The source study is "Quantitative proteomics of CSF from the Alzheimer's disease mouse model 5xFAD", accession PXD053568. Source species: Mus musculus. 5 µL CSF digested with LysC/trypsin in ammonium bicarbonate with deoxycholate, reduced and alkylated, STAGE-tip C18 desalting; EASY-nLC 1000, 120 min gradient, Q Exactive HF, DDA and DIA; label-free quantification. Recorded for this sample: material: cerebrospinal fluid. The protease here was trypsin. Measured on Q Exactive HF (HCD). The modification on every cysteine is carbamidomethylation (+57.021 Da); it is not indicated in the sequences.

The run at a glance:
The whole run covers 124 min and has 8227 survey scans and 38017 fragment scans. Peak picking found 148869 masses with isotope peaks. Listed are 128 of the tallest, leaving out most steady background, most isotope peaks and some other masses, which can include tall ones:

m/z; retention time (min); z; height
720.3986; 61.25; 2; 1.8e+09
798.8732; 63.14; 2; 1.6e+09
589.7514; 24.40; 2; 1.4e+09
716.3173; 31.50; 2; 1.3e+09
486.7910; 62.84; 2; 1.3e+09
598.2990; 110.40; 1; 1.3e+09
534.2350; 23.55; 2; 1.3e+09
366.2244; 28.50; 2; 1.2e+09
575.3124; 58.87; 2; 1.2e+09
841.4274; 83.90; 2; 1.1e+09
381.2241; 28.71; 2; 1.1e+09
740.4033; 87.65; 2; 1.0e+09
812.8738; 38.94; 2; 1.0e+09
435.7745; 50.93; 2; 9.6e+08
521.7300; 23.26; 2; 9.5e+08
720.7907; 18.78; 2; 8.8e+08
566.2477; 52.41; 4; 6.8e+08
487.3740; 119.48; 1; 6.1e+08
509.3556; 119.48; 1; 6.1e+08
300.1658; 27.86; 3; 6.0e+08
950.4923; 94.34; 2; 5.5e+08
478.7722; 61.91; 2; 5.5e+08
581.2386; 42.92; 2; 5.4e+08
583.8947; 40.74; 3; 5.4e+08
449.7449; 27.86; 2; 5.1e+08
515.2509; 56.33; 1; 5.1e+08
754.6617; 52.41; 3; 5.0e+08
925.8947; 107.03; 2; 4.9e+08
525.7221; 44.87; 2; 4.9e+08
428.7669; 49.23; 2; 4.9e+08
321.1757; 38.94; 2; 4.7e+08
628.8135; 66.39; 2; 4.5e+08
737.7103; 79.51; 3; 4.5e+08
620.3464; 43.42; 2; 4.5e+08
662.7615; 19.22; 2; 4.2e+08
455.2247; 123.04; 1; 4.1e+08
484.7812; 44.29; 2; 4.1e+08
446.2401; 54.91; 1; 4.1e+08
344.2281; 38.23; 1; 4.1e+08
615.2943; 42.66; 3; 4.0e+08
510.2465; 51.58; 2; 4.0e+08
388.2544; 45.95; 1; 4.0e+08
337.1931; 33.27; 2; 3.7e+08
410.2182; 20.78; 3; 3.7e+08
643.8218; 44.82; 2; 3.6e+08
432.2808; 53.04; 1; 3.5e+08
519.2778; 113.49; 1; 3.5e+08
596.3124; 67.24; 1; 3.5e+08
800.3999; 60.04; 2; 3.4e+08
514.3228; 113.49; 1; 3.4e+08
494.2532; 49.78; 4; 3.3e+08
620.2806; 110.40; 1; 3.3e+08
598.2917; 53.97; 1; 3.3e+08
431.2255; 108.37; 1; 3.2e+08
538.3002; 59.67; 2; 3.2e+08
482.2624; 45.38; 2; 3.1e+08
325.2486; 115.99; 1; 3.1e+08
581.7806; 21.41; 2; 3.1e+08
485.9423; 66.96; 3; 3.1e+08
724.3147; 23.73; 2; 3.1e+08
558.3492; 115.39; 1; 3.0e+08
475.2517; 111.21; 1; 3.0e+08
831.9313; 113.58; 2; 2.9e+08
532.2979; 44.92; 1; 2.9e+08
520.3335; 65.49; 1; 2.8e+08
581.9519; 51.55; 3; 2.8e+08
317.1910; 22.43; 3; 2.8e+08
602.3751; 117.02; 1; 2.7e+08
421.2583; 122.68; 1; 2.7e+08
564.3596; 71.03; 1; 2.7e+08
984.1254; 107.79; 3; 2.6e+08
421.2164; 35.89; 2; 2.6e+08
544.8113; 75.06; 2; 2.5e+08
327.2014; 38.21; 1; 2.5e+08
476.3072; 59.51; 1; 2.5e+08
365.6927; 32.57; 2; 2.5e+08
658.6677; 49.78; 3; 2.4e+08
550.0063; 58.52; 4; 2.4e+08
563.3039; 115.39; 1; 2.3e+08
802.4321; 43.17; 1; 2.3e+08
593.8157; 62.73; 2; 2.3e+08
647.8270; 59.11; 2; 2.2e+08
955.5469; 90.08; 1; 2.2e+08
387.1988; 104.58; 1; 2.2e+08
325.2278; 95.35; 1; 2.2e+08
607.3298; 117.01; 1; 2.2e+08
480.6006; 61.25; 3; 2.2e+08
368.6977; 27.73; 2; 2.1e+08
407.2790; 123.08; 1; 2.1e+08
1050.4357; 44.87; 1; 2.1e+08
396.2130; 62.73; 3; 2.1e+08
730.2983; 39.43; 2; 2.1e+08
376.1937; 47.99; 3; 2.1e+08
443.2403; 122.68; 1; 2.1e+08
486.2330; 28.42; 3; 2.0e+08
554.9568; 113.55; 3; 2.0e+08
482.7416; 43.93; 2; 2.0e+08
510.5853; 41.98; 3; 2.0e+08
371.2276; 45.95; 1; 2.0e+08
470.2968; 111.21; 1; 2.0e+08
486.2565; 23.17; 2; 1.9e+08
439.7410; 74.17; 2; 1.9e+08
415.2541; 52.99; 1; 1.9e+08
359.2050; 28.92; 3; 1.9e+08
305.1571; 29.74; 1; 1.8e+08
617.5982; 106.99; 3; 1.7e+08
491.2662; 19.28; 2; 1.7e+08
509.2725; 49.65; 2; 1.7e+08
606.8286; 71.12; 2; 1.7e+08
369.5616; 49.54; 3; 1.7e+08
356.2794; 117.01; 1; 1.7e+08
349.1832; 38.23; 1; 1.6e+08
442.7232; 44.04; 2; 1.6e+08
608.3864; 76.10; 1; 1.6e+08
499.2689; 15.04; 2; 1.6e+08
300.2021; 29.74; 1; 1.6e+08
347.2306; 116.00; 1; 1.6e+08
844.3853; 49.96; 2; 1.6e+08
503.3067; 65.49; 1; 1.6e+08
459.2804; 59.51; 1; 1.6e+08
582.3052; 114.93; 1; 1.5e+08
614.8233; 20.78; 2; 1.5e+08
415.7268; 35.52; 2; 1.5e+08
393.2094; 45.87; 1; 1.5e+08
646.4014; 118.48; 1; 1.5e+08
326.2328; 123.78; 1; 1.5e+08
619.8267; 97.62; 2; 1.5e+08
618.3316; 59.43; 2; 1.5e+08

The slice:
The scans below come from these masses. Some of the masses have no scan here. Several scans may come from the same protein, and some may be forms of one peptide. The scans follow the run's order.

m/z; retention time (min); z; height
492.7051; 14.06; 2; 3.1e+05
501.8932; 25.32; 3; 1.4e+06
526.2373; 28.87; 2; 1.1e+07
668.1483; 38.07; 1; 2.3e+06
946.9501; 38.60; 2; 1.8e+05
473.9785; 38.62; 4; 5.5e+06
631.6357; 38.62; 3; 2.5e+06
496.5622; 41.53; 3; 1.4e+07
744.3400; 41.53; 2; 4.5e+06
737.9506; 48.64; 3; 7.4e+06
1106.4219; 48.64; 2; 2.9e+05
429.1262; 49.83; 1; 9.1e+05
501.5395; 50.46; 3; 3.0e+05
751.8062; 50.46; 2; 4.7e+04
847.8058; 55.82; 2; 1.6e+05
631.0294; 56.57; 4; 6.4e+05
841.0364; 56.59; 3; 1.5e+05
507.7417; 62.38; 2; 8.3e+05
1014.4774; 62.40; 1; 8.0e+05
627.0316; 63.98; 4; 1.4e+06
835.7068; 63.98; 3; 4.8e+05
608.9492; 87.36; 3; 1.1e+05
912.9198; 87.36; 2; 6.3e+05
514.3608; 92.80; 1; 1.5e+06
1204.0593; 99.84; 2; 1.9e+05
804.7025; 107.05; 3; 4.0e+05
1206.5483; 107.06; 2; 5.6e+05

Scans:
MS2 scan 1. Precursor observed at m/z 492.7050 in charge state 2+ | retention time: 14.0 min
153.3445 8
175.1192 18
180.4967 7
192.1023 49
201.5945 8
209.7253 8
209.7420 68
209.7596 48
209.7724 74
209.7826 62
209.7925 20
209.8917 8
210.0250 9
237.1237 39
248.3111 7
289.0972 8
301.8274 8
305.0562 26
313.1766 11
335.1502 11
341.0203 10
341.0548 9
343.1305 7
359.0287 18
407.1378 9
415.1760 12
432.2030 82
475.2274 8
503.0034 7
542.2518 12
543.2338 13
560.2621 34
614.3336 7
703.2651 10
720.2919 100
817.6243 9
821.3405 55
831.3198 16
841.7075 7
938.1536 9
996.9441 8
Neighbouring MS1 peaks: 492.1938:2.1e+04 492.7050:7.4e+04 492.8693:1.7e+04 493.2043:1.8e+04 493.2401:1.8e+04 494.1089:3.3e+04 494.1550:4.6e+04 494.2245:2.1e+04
Peaks accounted for:
175.1192,y1 +R
335.1502,y2 +C
432.2030,y3 +P
560.2621,y4 +Q
720.2919,y5 +C
821.3405,y6 +T
415.1760,y3-NH3
542.2518,y4-H2O
543.2338,y4-NH3
703.2651,y5-NH3
407.1378,b3-H2O
237.1237,a2
289.0972,CQ internal
Candidates:
1) YTCQPCR (prob. 0.99)
Source protein: Dickkopf-related protein 3 (Dkk3, Q9QUN9)

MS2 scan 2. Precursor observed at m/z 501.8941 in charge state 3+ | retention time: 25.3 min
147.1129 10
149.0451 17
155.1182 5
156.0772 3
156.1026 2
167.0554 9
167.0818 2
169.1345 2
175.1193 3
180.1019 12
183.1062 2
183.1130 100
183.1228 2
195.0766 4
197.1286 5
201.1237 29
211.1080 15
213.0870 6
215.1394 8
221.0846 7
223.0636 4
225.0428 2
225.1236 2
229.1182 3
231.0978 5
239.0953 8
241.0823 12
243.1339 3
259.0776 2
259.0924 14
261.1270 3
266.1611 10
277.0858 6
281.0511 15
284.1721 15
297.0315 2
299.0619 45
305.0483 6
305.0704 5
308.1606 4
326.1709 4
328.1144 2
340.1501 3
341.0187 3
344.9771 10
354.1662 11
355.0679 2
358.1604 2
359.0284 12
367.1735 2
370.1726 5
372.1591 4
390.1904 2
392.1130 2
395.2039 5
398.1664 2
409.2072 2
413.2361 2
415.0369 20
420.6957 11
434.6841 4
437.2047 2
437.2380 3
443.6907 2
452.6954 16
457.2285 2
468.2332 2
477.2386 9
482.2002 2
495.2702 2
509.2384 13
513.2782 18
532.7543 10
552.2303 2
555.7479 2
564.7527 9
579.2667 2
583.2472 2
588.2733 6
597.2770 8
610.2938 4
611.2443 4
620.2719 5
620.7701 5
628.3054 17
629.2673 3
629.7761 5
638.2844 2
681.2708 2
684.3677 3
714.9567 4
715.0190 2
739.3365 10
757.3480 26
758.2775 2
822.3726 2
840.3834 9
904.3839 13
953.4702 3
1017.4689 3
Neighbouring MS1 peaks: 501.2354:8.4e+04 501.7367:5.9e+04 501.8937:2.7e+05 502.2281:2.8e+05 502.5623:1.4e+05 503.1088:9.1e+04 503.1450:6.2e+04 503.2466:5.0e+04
Peaks accounted for:
147.1129,y1 +K
284.1721,y2 +H
513.2782,y4 +TQ
628.3054,y5 +D
757.3480,y6 +E
904.3839,y7 +M[+15.9949]
452.6954,y7++
1017.4689,y8 +L
509.2384,y8++
638.2844,y10++ +EE
229.1182,b2 +EV
358.1604,b3 +E
266.1611,y2-H2O
395.2039,y3-NH3
495.2702,y4-H2O
610.2938,y5-H2O
739.3365,y6-H2O
370.1726,y6-H2O++
840.3834,y7-CH4SO
420.6957,y7-CH4SO++
443.6907,y7-H2O++
953.4702,y8-CH4SO
477.2386,y8-CH4SO++
564.7527,y9-H2O++
211.1080,b2-H2O
340.1501,b3-H2O
201.1237,a2
367.1735,TQH internal
392.1130,M[+15.9949]ED internal
482.2002,DTQH internal
Candidates:
1) EVEELM[+15.9949]EDTQHK (prob. 0.99)
Source protein: Dickkopf-related protein 3 (Dkk3, Q9QUN9)

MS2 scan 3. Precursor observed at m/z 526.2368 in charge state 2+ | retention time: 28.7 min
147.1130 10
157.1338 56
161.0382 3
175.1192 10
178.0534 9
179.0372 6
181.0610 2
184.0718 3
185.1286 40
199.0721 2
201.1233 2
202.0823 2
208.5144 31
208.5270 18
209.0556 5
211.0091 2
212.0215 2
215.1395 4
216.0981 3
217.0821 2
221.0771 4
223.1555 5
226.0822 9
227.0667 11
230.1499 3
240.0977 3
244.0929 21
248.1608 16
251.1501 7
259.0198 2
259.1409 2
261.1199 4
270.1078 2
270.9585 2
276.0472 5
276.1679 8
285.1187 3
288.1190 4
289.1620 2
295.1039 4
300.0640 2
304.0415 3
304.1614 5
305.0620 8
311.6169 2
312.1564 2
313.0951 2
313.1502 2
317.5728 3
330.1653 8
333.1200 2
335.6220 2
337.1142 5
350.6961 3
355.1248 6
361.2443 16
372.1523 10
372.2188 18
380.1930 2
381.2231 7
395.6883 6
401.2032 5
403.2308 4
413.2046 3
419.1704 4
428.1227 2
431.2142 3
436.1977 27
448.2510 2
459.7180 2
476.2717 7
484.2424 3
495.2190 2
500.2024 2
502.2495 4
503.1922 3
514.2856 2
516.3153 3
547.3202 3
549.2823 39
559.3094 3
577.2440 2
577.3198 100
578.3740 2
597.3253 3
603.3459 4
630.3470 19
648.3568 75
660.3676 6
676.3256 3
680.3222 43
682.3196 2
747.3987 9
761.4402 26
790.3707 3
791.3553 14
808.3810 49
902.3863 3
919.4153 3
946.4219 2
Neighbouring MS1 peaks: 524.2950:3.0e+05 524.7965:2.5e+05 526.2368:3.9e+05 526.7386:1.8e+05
Peaks accounted for:
175.1192,y1 +R
276.1679,y2 +T
436.1977,y3 +C
549.2823,y4 +L
680.3222,y5 +M
808.3810,y6 +Q
244.0929,b2 +DQ
372.1523,b3 +Q
503.1922,b4 +M
259.1409,y2-NH3
419.1704,y3-NH3
790.3707,y6-H2O
791.3553,y6-NH3
395.6883,y6-H2O++
919.4153,y7-NH3
459.7180,y7-H2O++
226.0822,b2-H2O
227.0667,b2-NH3
355.1248,b3-NH3
216.0981,a2
Candidates:
1) DQQMLCTR (prob. 0.99)
Source protein: Dickkopf-related protein 3 (Dkk3, Q9QUN9)

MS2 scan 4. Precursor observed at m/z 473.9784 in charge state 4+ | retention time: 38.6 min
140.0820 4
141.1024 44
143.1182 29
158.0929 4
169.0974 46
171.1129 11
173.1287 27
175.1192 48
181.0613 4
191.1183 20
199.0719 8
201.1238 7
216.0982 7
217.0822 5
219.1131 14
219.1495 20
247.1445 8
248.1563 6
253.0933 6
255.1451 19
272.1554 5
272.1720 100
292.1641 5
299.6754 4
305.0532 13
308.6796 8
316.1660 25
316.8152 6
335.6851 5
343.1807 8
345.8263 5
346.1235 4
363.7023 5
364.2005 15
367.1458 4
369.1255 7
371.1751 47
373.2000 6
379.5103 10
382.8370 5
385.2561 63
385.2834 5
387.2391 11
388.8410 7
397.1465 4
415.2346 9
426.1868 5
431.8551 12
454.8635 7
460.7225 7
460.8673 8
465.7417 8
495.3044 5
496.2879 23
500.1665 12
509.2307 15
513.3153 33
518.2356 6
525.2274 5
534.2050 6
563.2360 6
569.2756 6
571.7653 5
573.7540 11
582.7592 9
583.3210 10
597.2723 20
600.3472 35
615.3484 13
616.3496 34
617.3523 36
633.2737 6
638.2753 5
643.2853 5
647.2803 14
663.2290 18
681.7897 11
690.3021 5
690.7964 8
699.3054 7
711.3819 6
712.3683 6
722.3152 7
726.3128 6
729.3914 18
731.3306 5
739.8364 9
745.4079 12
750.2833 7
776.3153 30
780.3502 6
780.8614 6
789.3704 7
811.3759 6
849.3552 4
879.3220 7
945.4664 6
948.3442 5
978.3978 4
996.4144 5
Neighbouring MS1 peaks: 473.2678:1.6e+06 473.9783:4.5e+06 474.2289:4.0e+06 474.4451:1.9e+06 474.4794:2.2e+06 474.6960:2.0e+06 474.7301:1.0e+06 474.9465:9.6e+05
Peaks accounted for:
175.1192,y1 +R
272.1720,y2 +P
385.2561,y3 +L
513.3153,y4 +Q
600.3472,y5 +S
729.3914,y6 +E
945.4664,y8 +SE
739.8364,y13++
789.3704,y14++ +V
169.0974,b2 +PA
316.1660,b3 +F
415.2346,b4 +V
811.3759,b8
316.8152,b9+++ +H
518.2356,b10++ +S
345.8263,b10+++
582.7592,b11++ +E
388.8410,b11+++
647.2803,b12++ +E
431.8551,b12+++
690.7964,b13++ +S
460.8673,b13+++
158.0929,y1-NH3
255.1451,y2-NH3
495.3044,y4-H2O
496.2879,y4-NH3
583.3210,y5-NH3
292.1641,y5-NH3++
711.3819,y6-H2O
712.3683,y6-NH3
780.8614,y14-NH3++
509.2307,b10-H2O++
573.7540,b11-H2O++
638.2753,b12-H2O++
681.7897,b13-H2O++
141.1024,a2
387.2391,a4
191.1183,AF-CO internal
199.0719,SE-H2O internal
216.0982,SQ internal
217.0822,SE internal
219.1131,AF internal
219.1495,FV-CO internal
247.1445,FV internal
253.0933,HD internal
346.1235,SEE internal
397.1465,GSHD internal
Candidates:
1) PAFVGSHDHSEESQLPR (prob. 0.99)
Source protein: Dickkopf-related protein 3 (Dkk3, Q9QUN9)

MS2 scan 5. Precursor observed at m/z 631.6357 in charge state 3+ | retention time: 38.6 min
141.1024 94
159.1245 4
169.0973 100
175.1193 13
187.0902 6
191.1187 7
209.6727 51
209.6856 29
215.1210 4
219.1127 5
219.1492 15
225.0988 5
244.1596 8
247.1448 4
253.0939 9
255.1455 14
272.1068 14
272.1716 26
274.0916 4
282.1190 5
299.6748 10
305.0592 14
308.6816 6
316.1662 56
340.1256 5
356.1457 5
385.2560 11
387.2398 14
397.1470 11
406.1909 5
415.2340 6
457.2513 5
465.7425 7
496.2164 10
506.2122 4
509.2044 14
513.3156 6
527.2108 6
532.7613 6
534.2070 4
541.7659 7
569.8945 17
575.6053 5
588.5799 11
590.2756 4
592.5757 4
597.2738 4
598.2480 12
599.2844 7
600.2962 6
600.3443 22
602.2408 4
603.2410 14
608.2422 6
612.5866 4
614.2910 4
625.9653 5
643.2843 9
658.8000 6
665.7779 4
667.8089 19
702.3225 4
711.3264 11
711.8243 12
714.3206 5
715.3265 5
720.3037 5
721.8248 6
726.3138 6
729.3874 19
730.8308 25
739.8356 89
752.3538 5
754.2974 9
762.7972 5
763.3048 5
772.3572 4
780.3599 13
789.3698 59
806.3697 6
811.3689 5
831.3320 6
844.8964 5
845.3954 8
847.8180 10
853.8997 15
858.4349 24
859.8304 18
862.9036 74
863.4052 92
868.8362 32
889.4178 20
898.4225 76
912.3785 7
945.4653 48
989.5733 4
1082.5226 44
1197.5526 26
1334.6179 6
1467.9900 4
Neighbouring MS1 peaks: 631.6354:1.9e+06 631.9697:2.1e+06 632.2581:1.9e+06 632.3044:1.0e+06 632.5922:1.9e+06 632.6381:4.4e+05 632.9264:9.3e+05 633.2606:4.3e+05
The same neutral mass as scan 4, in a different charge state and at about the same time. Recurring here: that scan's y2, y3, y4, y5, y6, y8, y13++ and y14++.
Peaks accounted for:
175.1193,y1 +R
272.1716,y2 +P
385.2560,y3 +L
513.3156,y4 +Q
600.3443,y5 +S
729.3874,y6 +E
858.4349,y7 +E
945.4653,y8 +S
1082.5226,y9 +H
541.7659,y9++
1197.5526,y10 +D
599.2844,y10++
1334.6179,y11 +H
667.8089,y11++
711.3264,y12++ +S
739.8356,y13++ +G
789.3698,y14++ +V
862.9036,y15++ +F
575.6053,y15+++
898.4225,y16++ +A
169.0973,b2 +PA
316.1662,b3 +F
415.2340,b4 +V
811.3689,b8
406.1909,b8++
255.1455,y2-NH3
532.7613,y9-H2O++
590.2756,y10-H2O++
658.8000,y11-H2O++
702.3225,y12-H2O++
730.8308,y13-H2O++
780.3599,y14-H2O++
853.8997,y15-H2O++
889.4178,y16-H2O++
141.1024,a2
387.2398,a4
625.9653,parent-NH3+++
191.1187,AF-CO internal
219.1127,AF internal
219.1492,FV-CO internal
225.0988,SH internal
247.1448,FV internal
253.0939,HD internal
282.1190,GSH internal
340.1256,SHD internal
397.1470,GSHD internal
711.8243,y12++ isotope
863.4052,y15++ isotope
Candidates:
1) PAFVGSHDHSEESQLPR (prob. 0.99)
Source protein: Dickkopf-related protein 3 (Dkk3, Q9QUN9)

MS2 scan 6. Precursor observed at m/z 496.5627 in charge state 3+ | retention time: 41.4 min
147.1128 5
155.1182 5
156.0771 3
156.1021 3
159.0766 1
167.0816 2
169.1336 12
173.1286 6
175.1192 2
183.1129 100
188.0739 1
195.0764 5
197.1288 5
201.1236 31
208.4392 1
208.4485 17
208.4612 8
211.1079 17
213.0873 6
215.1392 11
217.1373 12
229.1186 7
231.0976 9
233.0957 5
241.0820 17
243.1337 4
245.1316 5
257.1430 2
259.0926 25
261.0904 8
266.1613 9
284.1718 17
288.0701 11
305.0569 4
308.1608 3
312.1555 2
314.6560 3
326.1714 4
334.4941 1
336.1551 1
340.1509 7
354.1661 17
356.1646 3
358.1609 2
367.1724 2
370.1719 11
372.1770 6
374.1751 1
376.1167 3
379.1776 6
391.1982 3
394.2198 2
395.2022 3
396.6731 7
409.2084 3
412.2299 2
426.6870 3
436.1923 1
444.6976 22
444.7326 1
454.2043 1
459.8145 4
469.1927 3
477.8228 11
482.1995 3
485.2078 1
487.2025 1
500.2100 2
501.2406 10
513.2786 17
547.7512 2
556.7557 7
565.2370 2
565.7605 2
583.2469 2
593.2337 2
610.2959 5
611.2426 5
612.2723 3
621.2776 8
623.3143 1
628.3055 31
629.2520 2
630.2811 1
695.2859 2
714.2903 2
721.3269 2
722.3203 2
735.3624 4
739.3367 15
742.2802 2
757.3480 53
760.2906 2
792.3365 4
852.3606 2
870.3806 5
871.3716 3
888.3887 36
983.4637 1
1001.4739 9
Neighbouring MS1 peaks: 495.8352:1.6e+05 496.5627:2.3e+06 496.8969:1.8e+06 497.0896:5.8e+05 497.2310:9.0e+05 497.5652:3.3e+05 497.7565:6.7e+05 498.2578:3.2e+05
Relative to scan 2, this peptide measures about 15.99 Da lighter. The peaks in common include scan 2's b2, b3, y1, y2, y4, y5 and y6. Moved by the same mass, divided by the ion's charge: scan 2's y7 to 888.3887, y7++ to 444.6976, y8 to 1001.4739, y8++ to 501.2406, y10++ to 630.2811.
Peaks accounted for:
147.1128,y1 +K
284.1718,y2 +H
412.2299,y3 +Q
513.2786,y4 +T
257.1430,y4++
628.3055,y5 +D
314.6560,y5++
757.3480,y6 +E
379.1776,y6++
888.3887,y7 +M
444.6976,y7++
1001.4739,y8 +L
501.2406,y8++
565.7605,y9++ +E
630.2811,y10++ +E
229.1186,b2 +EV
358.1609,b3 +E
487.2025,b4 +E
266.1613,y2-H2O
394.2198,y3-H2O
395.2022,y3-NH3
610.2959,y5-H2O
739.3367,y6-H2O
370.1719,y6-H2O++
870.3806,y7-H2O
983.4637,y8-H2O
556.7557,y9-H2O++
621.2776,y10-H2O++
211.1079,b2-H2O
340.1509,b3-H2O
469.1927,b4-H2O
201.1236,a2
215.1392,EL-CO internal
217.1373,LM-CO internal
231.0976,EE-CO internal
233.0957,ME-CO internal
241.0820,EE-H2O internal
243.1337,EL internal
245.1316,LM internal
259.0926,EE internal
261.0904,ME internal
354.1661,EEL-H2O internal
356.1646,ELM-H2O internal
367.1724,TQH internal
372.1770,EEL internal
374.1751,ELM internal
376.1167,MED internal
482.1995,DTQH internal
Candidates:
1) EVEELMEDTQHK (prob. 0.99)
Source protein: Dickkopf-related protein 3 (Dkk3, Q9QUN9)

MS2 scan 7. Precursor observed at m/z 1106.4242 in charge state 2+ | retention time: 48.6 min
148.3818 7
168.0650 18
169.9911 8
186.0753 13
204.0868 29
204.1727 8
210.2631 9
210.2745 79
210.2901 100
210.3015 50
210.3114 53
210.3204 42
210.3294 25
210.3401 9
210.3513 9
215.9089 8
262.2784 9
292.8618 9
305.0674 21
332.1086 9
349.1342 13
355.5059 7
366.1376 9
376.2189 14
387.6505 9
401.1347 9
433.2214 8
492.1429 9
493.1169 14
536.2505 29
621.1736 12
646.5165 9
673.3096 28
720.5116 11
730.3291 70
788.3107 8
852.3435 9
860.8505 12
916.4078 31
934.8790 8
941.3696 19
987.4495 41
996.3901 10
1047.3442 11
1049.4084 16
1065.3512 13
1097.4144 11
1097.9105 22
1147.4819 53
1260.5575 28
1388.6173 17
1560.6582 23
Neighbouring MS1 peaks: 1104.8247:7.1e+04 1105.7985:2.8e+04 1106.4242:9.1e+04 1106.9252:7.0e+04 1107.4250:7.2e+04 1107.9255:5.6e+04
Peaks accounted for:
376.2189,y3 +TQK
536.2505,y4 +C
673.3096,y5 +H
730.3291,y6 +G
916.4078,y7 +W
987.4495,y8 +A
1147.4819,y9 +C
1260.5575,y10 +L
1388.6173,y11 +Q
1560.6582,y13 +GD
860.8505,y14++ +C
332.1086,b3 +DSE
492.1429,b4 +C
1065.3512,b9
852.3435,y14-NH3++
996.3901,y16-H2O++
1047.3442,b9-H2O
1097.4144,parent-H2O++
1097.9105,parent-NH3++
493.1169,CCGD internal
Candidates:
1) DSECCGDQLCAWGHCTQK (prob. 0.99)
Source protein: Dickkopf-related protein 3 (Dkk3, Q9QUN9)

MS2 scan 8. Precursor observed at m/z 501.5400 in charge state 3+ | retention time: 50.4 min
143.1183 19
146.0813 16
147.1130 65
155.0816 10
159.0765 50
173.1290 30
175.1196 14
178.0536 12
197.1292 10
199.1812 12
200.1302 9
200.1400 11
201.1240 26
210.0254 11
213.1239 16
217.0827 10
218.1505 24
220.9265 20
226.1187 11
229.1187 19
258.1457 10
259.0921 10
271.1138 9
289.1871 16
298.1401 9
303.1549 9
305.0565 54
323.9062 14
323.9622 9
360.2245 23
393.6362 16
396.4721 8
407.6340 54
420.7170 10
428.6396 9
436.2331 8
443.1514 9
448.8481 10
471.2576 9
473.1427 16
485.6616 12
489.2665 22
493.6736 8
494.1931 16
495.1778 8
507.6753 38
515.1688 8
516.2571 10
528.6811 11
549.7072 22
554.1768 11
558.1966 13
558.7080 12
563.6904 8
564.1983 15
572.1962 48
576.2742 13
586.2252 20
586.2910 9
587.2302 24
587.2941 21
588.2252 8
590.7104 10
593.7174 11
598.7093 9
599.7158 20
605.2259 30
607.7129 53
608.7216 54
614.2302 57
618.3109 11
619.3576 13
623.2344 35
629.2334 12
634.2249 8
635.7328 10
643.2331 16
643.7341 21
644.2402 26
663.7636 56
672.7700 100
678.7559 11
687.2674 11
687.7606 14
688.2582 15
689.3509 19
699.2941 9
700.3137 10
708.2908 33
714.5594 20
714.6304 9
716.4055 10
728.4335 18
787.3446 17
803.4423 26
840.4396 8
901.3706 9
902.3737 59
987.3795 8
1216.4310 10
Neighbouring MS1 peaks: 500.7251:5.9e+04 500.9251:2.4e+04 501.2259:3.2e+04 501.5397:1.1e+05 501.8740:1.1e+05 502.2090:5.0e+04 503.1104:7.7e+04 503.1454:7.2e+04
Peaks accounted for:
147.1130,y1 +K
218.1505,y2 +A
289.1871,y3 +A
360.2245,y4 +A
489.2665,y5 +E
618.3109,y6 +E
689.3509,y7 +A
987.3795,y9 +ME[+37.9469]
494.1931,y9++
558.7080,y10++ +E
623.2344,y11++ +E
672.7700,y12++ +V
448.8481,y12+++
708.2908,y13++ +A
159.0765,b2 +SA
258.1457,b3 +V
200.1400,y2-H2O
201.1240,y2-NH3
471.2576,y5-H2O
549.7072,y10-H2O++
614.2302,y11-H2O++
663.7636,y12-H2O++
Candidates:
1) SAVEEMEAEEAAAK with a calcium ion in place of two protons (+37.947 Da) (unlocalised) (prob. 0.90)
Source protein: Dickkopf-related protein 3 (Dkk3, Q9QUN9)

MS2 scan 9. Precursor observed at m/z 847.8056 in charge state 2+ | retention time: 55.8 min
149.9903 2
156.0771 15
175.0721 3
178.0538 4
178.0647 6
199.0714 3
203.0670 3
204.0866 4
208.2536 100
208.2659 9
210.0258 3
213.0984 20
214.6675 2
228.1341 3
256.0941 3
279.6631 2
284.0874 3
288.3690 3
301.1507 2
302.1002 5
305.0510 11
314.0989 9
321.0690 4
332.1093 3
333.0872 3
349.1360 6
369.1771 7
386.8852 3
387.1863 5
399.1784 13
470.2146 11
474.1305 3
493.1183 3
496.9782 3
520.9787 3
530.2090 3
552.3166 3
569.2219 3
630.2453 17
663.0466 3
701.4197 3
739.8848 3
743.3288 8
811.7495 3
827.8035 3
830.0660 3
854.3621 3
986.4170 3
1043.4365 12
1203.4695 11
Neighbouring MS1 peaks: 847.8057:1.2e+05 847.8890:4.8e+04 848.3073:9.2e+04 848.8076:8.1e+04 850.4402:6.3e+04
Relative to scan 7, the neutral mass is about 517.24 Da lighter. The peaks in common include scan 7's b3. Moved by the same mass: scan 7's y5 to 156.0771 (y1 here), y6 to 213.0984 (y2 here), y7 to 399.1784 (y3 here), y8 to 470.2146 (y4 here), y9 to 630.2453 (y5 here).
Peaks accounted for:
156.0771,y1 +H
213.0984,y2 +G
399.1784,y3 +W
470.2146,y4 +A
630.2453,y5 +C
743.3288,y6 +L
986.4170,y8 +DQ
1043.4365,y9 +G
1203.4695,y10 +C
203.0670,b2 +DS
332.1093,b3 +E
854.3621,y7-NH3
314.0989,b3-H2O
474.1305,b4-H2O
175.0721,a2
333.0872,CGD internal
493.1183,CCGD internal
Candidates:
1) DSECCGDQLCAWGH (prob. 0.99)
Source protein: Dickkopf-related protein 3 (Dkk3, Q9QUN9)

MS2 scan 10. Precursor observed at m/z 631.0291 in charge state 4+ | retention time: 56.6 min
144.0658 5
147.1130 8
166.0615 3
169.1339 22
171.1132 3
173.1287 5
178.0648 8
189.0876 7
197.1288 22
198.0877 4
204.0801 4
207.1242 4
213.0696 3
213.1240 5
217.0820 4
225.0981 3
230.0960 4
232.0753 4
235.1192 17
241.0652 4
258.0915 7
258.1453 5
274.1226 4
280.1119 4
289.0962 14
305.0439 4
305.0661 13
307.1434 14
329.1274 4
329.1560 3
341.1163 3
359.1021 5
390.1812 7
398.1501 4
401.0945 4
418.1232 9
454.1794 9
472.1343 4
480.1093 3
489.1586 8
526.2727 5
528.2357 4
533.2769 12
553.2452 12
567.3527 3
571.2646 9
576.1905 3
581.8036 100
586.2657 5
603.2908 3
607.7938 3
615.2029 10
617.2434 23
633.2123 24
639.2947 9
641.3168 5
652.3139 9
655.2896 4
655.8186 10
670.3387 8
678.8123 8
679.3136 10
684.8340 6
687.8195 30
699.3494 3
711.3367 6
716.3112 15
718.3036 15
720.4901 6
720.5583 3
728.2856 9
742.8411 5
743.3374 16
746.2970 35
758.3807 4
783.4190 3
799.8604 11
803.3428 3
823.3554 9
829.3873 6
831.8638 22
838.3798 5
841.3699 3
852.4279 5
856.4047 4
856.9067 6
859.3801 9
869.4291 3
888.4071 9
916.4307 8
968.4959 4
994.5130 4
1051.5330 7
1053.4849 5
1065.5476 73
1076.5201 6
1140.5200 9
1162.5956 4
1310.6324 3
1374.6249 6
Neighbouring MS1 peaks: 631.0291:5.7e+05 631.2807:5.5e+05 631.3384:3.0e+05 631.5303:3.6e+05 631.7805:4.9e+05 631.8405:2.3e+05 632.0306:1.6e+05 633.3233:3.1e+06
Peaks accounted for:
147.1130,y1 +K
307.1434,y2 +C
454.1794,y3 +M[+15.9949]
617.2434,y4 +Y
716.3112,y5 +V
916.4307,y7 +SL
1053.4849,y8 +H
1140.5200,y9 +S
639.2947,y10++ +H
1374.6249,y11 +P
687.8195,y11++
831.8638,y13++ +CQ
888.4071,y14++ +L
258.0915,b2 +CP
418.1232,b3 +C
489.1586,b4 +A
576.1905,b5 +S
633.2123,b6 +G
746.2970,b7 +L
859.3801,b8 +L
803.3428,b14++
390.1812,y3-CH4SO
553.2452,y4-CH4SO
652.3139,y5-CH4SO
852.4279,y7-CH4SO
1076.5201,y9-CH4SO
1310.6324,y11-CH4SO
655.8186,y11-CH4SO++
678.8123,y11-H2O++
742.8411,y12-H2O++
743.3374,y12-NH3++
799.8604,y13-CH4SO++
823.3554,y13-NH3++
856.4047,y14-CH4SO++
615.2029,b6-H2O
728.2856,b7-H2O
841.3699,b8-H2O
230.0960,a2
718.3036,a7
258.1453,SGL internal
329.1274,PCA internal
586.2657,PCASGL internal
679.3136,y11-H2O++ isotope
856.9067,y14-CH4SO++ isotope
Candidates:
1) CPCASGLLCQPHSHSLVYM[+15.9949]CK (prob. 0.99)
Source protein: Dickkopf-related protein 3 (Dkk3, Q9QUN9)

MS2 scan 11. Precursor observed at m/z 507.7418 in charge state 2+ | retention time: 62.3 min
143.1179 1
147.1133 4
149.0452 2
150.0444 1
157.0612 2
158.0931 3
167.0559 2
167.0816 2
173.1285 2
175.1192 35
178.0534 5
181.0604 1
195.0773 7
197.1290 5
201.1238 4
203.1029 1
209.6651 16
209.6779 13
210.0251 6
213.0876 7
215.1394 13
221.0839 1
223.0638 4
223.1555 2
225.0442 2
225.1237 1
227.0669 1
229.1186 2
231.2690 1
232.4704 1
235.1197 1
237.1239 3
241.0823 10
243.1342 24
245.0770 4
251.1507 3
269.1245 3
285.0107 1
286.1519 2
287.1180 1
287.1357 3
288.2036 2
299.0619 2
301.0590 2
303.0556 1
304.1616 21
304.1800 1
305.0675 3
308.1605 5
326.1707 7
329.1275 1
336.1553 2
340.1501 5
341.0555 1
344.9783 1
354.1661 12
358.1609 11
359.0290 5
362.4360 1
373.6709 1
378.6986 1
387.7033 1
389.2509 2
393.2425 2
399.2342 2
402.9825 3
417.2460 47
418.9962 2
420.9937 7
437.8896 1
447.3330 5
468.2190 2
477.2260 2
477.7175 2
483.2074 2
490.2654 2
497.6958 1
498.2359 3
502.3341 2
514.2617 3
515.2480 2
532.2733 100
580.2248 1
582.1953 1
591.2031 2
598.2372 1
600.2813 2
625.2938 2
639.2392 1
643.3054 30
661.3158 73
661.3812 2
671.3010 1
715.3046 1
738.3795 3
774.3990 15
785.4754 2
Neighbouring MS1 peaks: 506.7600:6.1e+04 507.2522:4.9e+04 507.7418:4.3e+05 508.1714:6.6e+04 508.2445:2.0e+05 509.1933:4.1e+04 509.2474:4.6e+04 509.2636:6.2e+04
Peaks accounted for:
175.1192,y1 +R
304.1616,y2 +E
417.2460,y3 +L
532.2733,y4 +D
661.3158,y5 +E
774.3990,y6 +L
387.7033,y6++
241.0823,b2 +[-17.0265]-QE
354.1661,b3 +L
483.2074,b4 +E
598.2372,b5 +D
158.0931,y1-NH3
286.1519,y2-H2O
287.1357,y2-NH3
399.2342,y3-H2O
514.2617,y4-H2O
515.2480,y4-NH3
643.3054,y5-H2O
378.6986,y6-H2O++
336.1553,b3-H2O
580.2248,b5-H2O
213.0876,a2
326.1707,a3
201.1238,DL-CO internal
215.1394,EL-CO internal
225.1237,EL-H2O internal
227.0669,ED-H2O internal
229.1186,DL internal
243.1342,EL internal
245.0770,ED internal
340.1501,LED-H2O internal
358.1609,LED internal
Candidates:
1) [-17.0265]-QELEDLER (prob. 0.99)
Source protein: Dickkopf-related protein 3 (Dkk3, Q9QUN9)

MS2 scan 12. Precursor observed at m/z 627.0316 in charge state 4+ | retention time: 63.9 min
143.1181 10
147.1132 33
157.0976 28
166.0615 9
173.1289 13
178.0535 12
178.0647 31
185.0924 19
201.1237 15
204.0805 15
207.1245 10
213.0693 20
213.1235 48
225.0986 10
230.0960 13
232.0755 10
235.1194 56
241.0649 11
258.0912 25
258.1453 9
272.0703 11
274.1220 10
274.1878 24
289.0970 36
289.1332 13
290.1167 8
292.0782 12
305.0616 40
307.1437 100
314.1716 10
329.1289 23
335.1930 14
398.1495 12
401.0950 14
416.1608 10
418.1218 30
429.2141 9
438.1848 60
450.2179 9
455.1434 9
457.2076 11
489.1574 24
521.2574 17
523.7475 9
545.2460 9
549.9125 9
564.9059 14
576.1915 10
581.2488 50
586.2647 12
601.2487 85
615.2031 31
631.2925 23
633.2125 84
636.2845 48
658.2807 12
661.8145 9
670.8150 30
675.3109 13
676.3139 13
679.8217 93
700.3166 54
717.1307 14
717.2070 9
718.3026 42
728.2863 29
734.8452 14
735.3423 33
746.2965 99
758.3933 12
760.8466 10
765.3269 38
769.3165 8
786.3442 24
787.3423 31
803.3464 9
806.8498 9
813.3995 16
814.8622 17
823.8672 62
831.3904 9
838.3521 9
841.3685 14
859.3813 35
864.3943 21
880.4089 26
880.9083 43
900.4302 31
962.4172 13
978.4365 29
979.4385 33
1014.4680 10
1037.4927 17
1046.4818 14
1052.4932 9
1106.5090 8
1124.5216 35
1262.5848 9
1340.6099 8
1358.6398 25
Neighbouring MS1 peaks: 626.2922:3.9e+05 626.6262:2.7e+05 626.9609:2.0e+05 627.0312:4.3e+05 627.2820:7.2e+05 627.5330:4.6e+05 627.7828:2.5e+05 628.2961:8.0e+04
Relative to scan 10, this peptide measures about 15.99 Da lighter. The peaks in common include scan 10's b4, b5, b6, b7, b8, b14++, y1 and y2. Shifted by that mass: that scan's y3 to 438.1848, y4 to 601.2487, y5 to 700.3166, y7 to 900.4302, y8 to 1037.4927.
Peaks accounted for:
147.1132,y1 +K
307.1437,y2 +C
438.1848,y3 +M
601.2487,y4 +Y
700.3166,y5 +V
813.3995,y6 +L
900.4302,y7 +S
1037.4927,y8 +H
1124.5216,y9 +S
631.2925,y10++ +H
1358.6398,y11 +P
679.8217,y11++
823.8672,y13++ +CQ
880.4089,y14++ +L
258.0912,b2 +CP
418.1218,b3 +C
489.1574,b4 +A
576.1915,b5 +S
633.2125,b6 +G
746.2965,b7 +L
859.3813,b8 +L
803.3464,b14++
564.9059,b15+++ +S
289.1332,y2-H2O
290.1167,y2-NH3
1106.5090,y9-H2O
670.8150,y11-H2O++
734.8452,y12-H2O++
735.3423,y12-NH3++
814.8622,y13-H2O++
615.2031,b6-H2O
728.2863,b7-H2O
841.3685,b8-H2O
230.0960,a2
718.3026,a7
831.3904,a8
173.1289,SL-CO internal
201.1237,SL internal
204.0805,CA-CO internal
207.1245,PH-CO internal
225.0986,HS internal
232.0755,CA internal
235.1194,PH internal
258.1453,SGL internal
274.1220,LC internal
289.0970,CQ internal
292.0782,MC internal
329.1289,PCA internal
416.1608,PCAS internal
455.1434,YMC internal
586.2647,PCASGL internal
880.9083,y14++ isotope
Candidates:
1) CPCASGLLCQPHSHSLVYMCK (prob. 0.99)
Source protein: Dickkopf-related protein 3 (Dkk3, Q9QUN9)

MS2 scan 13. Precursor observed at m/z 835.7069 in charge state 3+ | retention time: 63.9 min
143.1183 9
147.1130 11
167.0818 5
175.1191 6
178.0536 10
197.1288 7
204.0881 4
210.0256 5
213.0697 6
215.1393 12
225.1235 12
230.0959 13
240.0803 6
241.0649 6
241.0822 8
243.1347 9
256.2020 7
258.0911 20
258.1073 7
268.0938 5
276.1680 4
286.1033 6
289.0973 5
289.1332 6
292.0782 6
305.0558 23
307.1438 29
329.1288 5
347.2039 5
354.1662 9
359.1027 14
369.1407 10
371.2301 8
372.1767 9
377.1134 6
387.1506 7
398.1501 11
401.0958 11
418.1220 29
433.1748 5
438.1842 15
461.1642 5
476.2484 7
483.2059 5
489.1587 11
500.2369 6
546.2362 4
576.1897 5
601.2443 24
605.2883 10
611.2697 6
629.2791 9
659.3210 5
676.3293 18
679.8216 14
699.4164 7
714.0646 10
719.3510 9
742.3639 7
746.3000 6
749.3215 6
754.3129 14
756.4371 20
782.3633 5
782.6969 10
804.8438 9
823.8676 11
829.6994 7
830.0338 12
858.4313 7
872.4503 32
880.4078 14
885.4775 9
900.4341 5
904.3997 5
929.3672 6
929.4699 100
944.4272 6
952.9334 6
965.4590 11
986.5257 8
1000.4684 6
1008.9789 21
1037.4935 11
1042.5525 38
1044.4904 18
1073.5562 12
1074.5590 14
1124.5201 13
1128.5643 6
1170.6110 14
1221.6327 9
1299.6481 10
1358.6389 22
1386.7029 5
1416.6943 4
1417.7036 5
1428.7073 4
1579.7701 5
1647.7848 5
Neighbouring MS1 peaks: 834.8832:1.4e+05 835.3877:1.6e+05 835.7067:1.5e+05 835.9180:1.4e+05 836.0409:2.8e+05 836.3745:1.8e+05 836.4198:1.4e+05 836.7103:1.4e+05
The same neutral mass as scan 12, in a different charge state and at about the same time. Shared peaks include that scan's y4, y7, y8, y9, y11, y11++, y13++ and y14++.
Peaks accounted for:
147.1130,y1 +K
307.1438,y2 +C
438.1842,y3 +M
601.2443,y4 +Y
900.4341,y7 +SLV
1037.4935,y8 +H
1124.5201,y9 +S
1358.6389,y11 +PH
679.8216,y11++
823.8676,y13++ +CQ
880.4078,y14++ +L
965.4590,y16++ +GL
1008.9789,y17++ +S
1044.4904,y18++ +A
782.3633,y20+++ +PC
258.0911,b2 +CP
418.1220,b3 +C
489.1587,b4 +A
576.1897,b5 +S
746.3000,b7 +GL
952.9334,b17++
289.1332,y2-H2O
1000.4684,y17-NH3++
240.0803,b2-H2O
944.4272,b17-NH3++
230.0959,a2
461.1642,a4
829.6994,parent-H2O+++
830.0338,parent-NH3+++
329.1288,PCA internal
371.2301,SGLL internal
782.6969,y20+++ isotope
Candidates:
1) CPCASGLLCQPHSHSLVYMCK (prob. 0.99)
Source protein: Dickkopf-related protein 3 (Dkk3, Q9QUN9)

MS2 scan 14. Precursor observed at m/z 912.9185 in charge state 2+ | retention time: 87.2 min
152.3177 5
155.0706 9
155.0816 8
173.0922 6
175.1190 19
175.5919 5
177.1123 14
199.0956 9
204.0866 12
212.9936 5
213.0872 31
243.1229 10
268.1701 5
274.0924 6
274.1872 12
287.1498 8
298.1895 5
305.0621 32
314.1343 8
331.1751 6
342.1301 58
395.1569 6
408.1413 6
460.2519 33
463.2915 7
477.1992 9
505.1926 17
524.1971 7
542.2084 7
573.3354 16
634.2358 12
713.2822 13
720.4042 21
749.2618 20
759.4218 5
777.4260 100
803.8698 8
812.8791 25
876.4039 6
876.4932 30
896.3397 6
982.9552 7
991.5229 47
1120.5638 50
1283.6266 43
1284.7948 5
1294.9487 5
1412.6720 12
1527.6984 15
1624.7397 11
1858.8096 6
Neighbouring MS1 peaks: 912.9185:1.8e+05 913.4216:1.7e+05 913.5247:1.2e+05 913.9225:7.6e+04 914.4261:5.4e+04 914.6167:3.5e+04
Peaks accounted for:
175.1190,y1 +R
274.1872,y2 +V
460.2519,y4 +GE
573.3354,y5 +I
720.4042,y6 +F
777.4260,y7 +G
876.4932,y8 +V
991.5229,y9 +D
1120.5638,y10 +E
1283.6266,y11 +Y
1412.6720,y12 +E
1527.6984,y13 +D
1624.7397,y14 +P
812.8791,y14++
542.2084,b5
759.4218,y7-H2O
803.8698,y14-H2O++
395.1569,b4-H2O
524.1971,b5-H2O
173.0922,a2
213.0872,PD internal
342.1301,PDE internal
408.1413,DEY internal
505.1926,PDEY internal
634.2358,PDEYE internal
749.2618,PDEYED internal
Candidates:
1) EAPDEYEDVGFIGEVR (prob. 0.99)
Source protein: Dickkopf-related protein 3 (Dkk3, Q9QUN9)

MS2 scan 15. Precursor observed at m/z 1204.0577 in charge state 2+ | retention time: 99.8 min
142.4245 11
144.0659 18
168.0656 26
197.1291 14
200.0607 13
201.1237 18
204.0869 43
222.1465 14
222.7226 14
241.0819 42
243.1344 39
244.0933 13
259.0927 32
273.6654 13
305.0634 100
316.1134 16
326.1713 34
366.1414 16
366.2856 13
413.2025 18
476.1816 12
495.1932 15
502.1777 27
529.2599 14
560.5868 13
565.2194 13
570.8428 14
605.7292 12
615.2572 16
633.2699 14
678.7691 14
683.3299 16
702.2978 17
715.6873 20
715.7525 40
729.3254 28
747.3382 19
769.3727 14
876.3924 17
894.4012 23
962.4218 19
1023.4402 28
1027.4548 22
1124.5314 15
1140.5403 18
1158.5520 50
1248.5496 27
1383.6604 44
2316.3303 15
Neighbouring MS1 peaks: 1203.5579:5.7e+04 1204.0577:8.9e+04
Peaks accounted for:
633.2699,y6
962.4218,y9 +ESL
1158.5520,y11 +PV
1383.6604,y14 +GPA
201.1237,b2 +SL
529.2599,b5 +AQE
747.3382,b7 +M[+15.9949]A
894.4012,b8 +F
1023.4402,b9 +E
1248.5496,b12 +GPA
243.1344,y2-H2O
615.2572,y6-H2O
1140.5403,y11-H2O
683.3299,b7-CH4SO
729.3254,b7-H2O
876.3924,b8-H2O
244.0933,GGE internal
316.1134,GEE internal
326.1713,PVE internal
413.2025,PVES internal
476.1816,AQEM[+15.9949] internal
495.1932,EM[+15.9949]AF internal
Candidates:
1) SLAQEM[+15.9949]AFEGPAPVESLGGEEEI as its M+1 isotope (prob. 0.90)
Source protein: Dickkopf-related protein 3 (Dkk3, Q9QUN9)

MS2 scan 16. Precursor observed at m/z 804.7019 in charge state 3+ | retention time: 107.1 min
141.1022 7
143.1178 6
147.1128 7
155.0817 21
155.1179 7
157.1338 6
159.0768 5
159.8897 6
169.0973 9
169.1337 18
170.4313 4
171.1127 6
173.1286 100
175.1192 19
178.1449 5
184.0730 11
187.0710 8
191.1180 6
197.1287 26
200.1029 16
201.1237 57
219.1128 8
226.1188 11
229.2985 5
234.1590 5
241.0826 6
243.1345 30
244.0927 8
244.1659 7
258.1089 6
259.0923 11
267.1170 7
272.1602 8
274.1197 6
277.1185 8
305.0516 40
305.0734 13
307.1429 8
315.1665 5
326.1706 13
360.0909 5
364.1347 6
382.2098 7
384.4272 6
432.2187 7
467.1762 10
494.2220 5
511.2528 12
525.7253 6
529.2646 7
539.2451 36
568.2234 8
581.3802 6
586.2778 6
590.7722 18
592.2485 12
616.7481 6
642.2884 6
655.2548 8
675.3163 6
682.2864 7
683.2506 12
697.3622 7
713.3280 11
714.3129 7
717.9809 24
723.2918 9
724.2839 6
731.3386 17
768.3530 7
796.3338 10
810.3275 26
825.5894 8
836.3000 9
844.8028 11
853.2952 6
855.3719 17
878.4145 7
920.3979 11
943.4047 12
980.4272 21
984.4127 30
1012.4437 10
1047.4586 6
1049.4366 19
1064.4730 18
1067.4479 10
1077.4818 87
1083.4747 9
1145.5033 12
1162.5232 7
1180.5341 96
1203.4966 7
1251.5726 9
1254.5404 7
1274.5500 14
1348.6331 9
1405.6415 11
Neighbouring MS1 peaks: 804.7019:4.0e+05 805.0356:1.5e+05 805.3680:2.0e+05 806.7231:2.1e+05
Peaks accounted for:
655.2548,y6
855.3719,y8 +SL
984.4127,y9 +E
1083.4747,y10 +V
1180.5341,y11 +P
1251.5726,y12 +A
1348.6331,y13 +P
1405.6415,y14 +G
201.1237,b2 +SL
272.1602,b3 +A
529.2646,b5 +QE
731.3386,b7 +MA
878.4145,b8 +F
1064.4730,b10 +EG
243.1345,y2-H2O
1162.5232,y11-H2O
382.2098,b4-H2O
511.2528,b5-H2O
642.2884,b6-H2O
713.3280,b7-H2O
714.3129,b7-NH3
1047.4586,b10-NH3
173.1286,a2
244.1659,a3
226.1188,GPA internal
315.1665,SLGG internal
326.1706,PVE internal
Candidates:
1) SLAQEMAFEGPAPVESLGGEEEI plus a sodium ion in place of a proton (+21.982 Da), site not determined (prob. 0.90)
Source protein: Dickkopf-related protein 3 (Dkk3, Q9QUN9)

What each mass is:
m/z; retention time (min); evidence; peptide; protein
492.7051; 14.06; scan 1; YTCQPCR; Dkk3
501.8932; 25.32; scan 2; EVEELM[+15.9949]EDTQHK; Dkk3
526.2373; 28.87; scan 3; DQQMLCTR; Dkk3
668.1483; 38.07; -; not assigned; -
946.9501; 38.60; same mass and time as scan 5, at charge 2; PAFVGSHDHSEESQLPR; Dkk3
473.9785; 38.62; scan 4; PAFVGSHDHSEESQLPR; Dkk3
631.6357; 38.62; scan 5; PAFVGSHDHSEESQLPR; Dkk3
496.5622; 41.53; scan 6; EVEELMEDTQHK; Dkk3
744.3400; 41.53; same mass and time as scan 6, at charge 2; EVEELMEDTQHK; Dkk3
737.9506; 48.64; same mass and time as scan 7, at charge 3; DSECCGDQLCAWGHCTQK; Dkk3
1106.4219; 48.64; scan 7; DSECCGDQLCAWGHCTQK; Dkk3
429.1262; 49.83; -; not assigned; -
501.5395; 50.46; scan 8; SAVEEMEAEEAAAK with a calcium ion in place of two protons (+37.947 Da); the site is not settled; Dkk3
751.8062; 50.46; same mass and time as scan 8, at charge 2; SAVEEMEAEEAAAK + a calcium ion in place of two protons (+37.947 Da) (site open); Dkk3
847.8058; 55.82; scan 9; DSECCGDQLCAWGH; Dkk3
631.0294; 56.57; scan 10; CPCASGLLCQPHSHSLVYM[+15.9949]CK; Dkk3
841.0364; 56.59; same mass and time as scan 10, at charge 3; CPCASGLLCQPHSHSLVYM[+15.9949]CK; Dkk3
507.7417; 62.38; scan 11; [-17.0265]-QELEDLER; Dkk3
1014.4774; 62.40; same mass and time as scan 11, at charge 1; [-17.0265]-QELEDLER; Dkk3
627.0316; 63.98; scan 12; CPCASGLLCQPHSHSLVYMCK; Dkk3
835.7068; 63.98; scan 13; CPCASGLLCQPHSHSLVYMCK; Dkk3
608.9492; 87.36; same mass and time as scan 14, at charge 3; EAPDEYEDVGFIGEVR; Dkk3
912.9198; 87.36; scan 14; EAPDEYEDVGFIGEVR; Dkk3
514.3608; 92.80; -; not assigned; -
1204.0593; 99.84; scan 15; SLAQEM[+15.9949]AFEGPAPVESLGGEEEI as its M+1 isotope; Dkk3
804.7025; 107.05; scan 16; SLAQEMAFEGPAPVESLGGEEEI with a sodium ion in place of a proton (+21.982 Da); the site is not settled; Dkk3
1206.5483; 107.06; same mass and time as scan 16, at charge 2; SLAQEMAFEGPAPVESLGGEEEI plus a sodium ion in place of a proton (+21.982 Da), site not determined; Dkk3

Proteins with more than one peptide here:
- Scans 1, 2, 3, 4, 5, 6, 7, 8, 9, 10, 11, 12, 13, 14, 15 and 16: 11 peptides of Dickkopf-related protein 3 (Dkk3, Q9QUN9). These scans cover residues 53-64, 67-80, 166-198 and 265-349 of its 349 residues.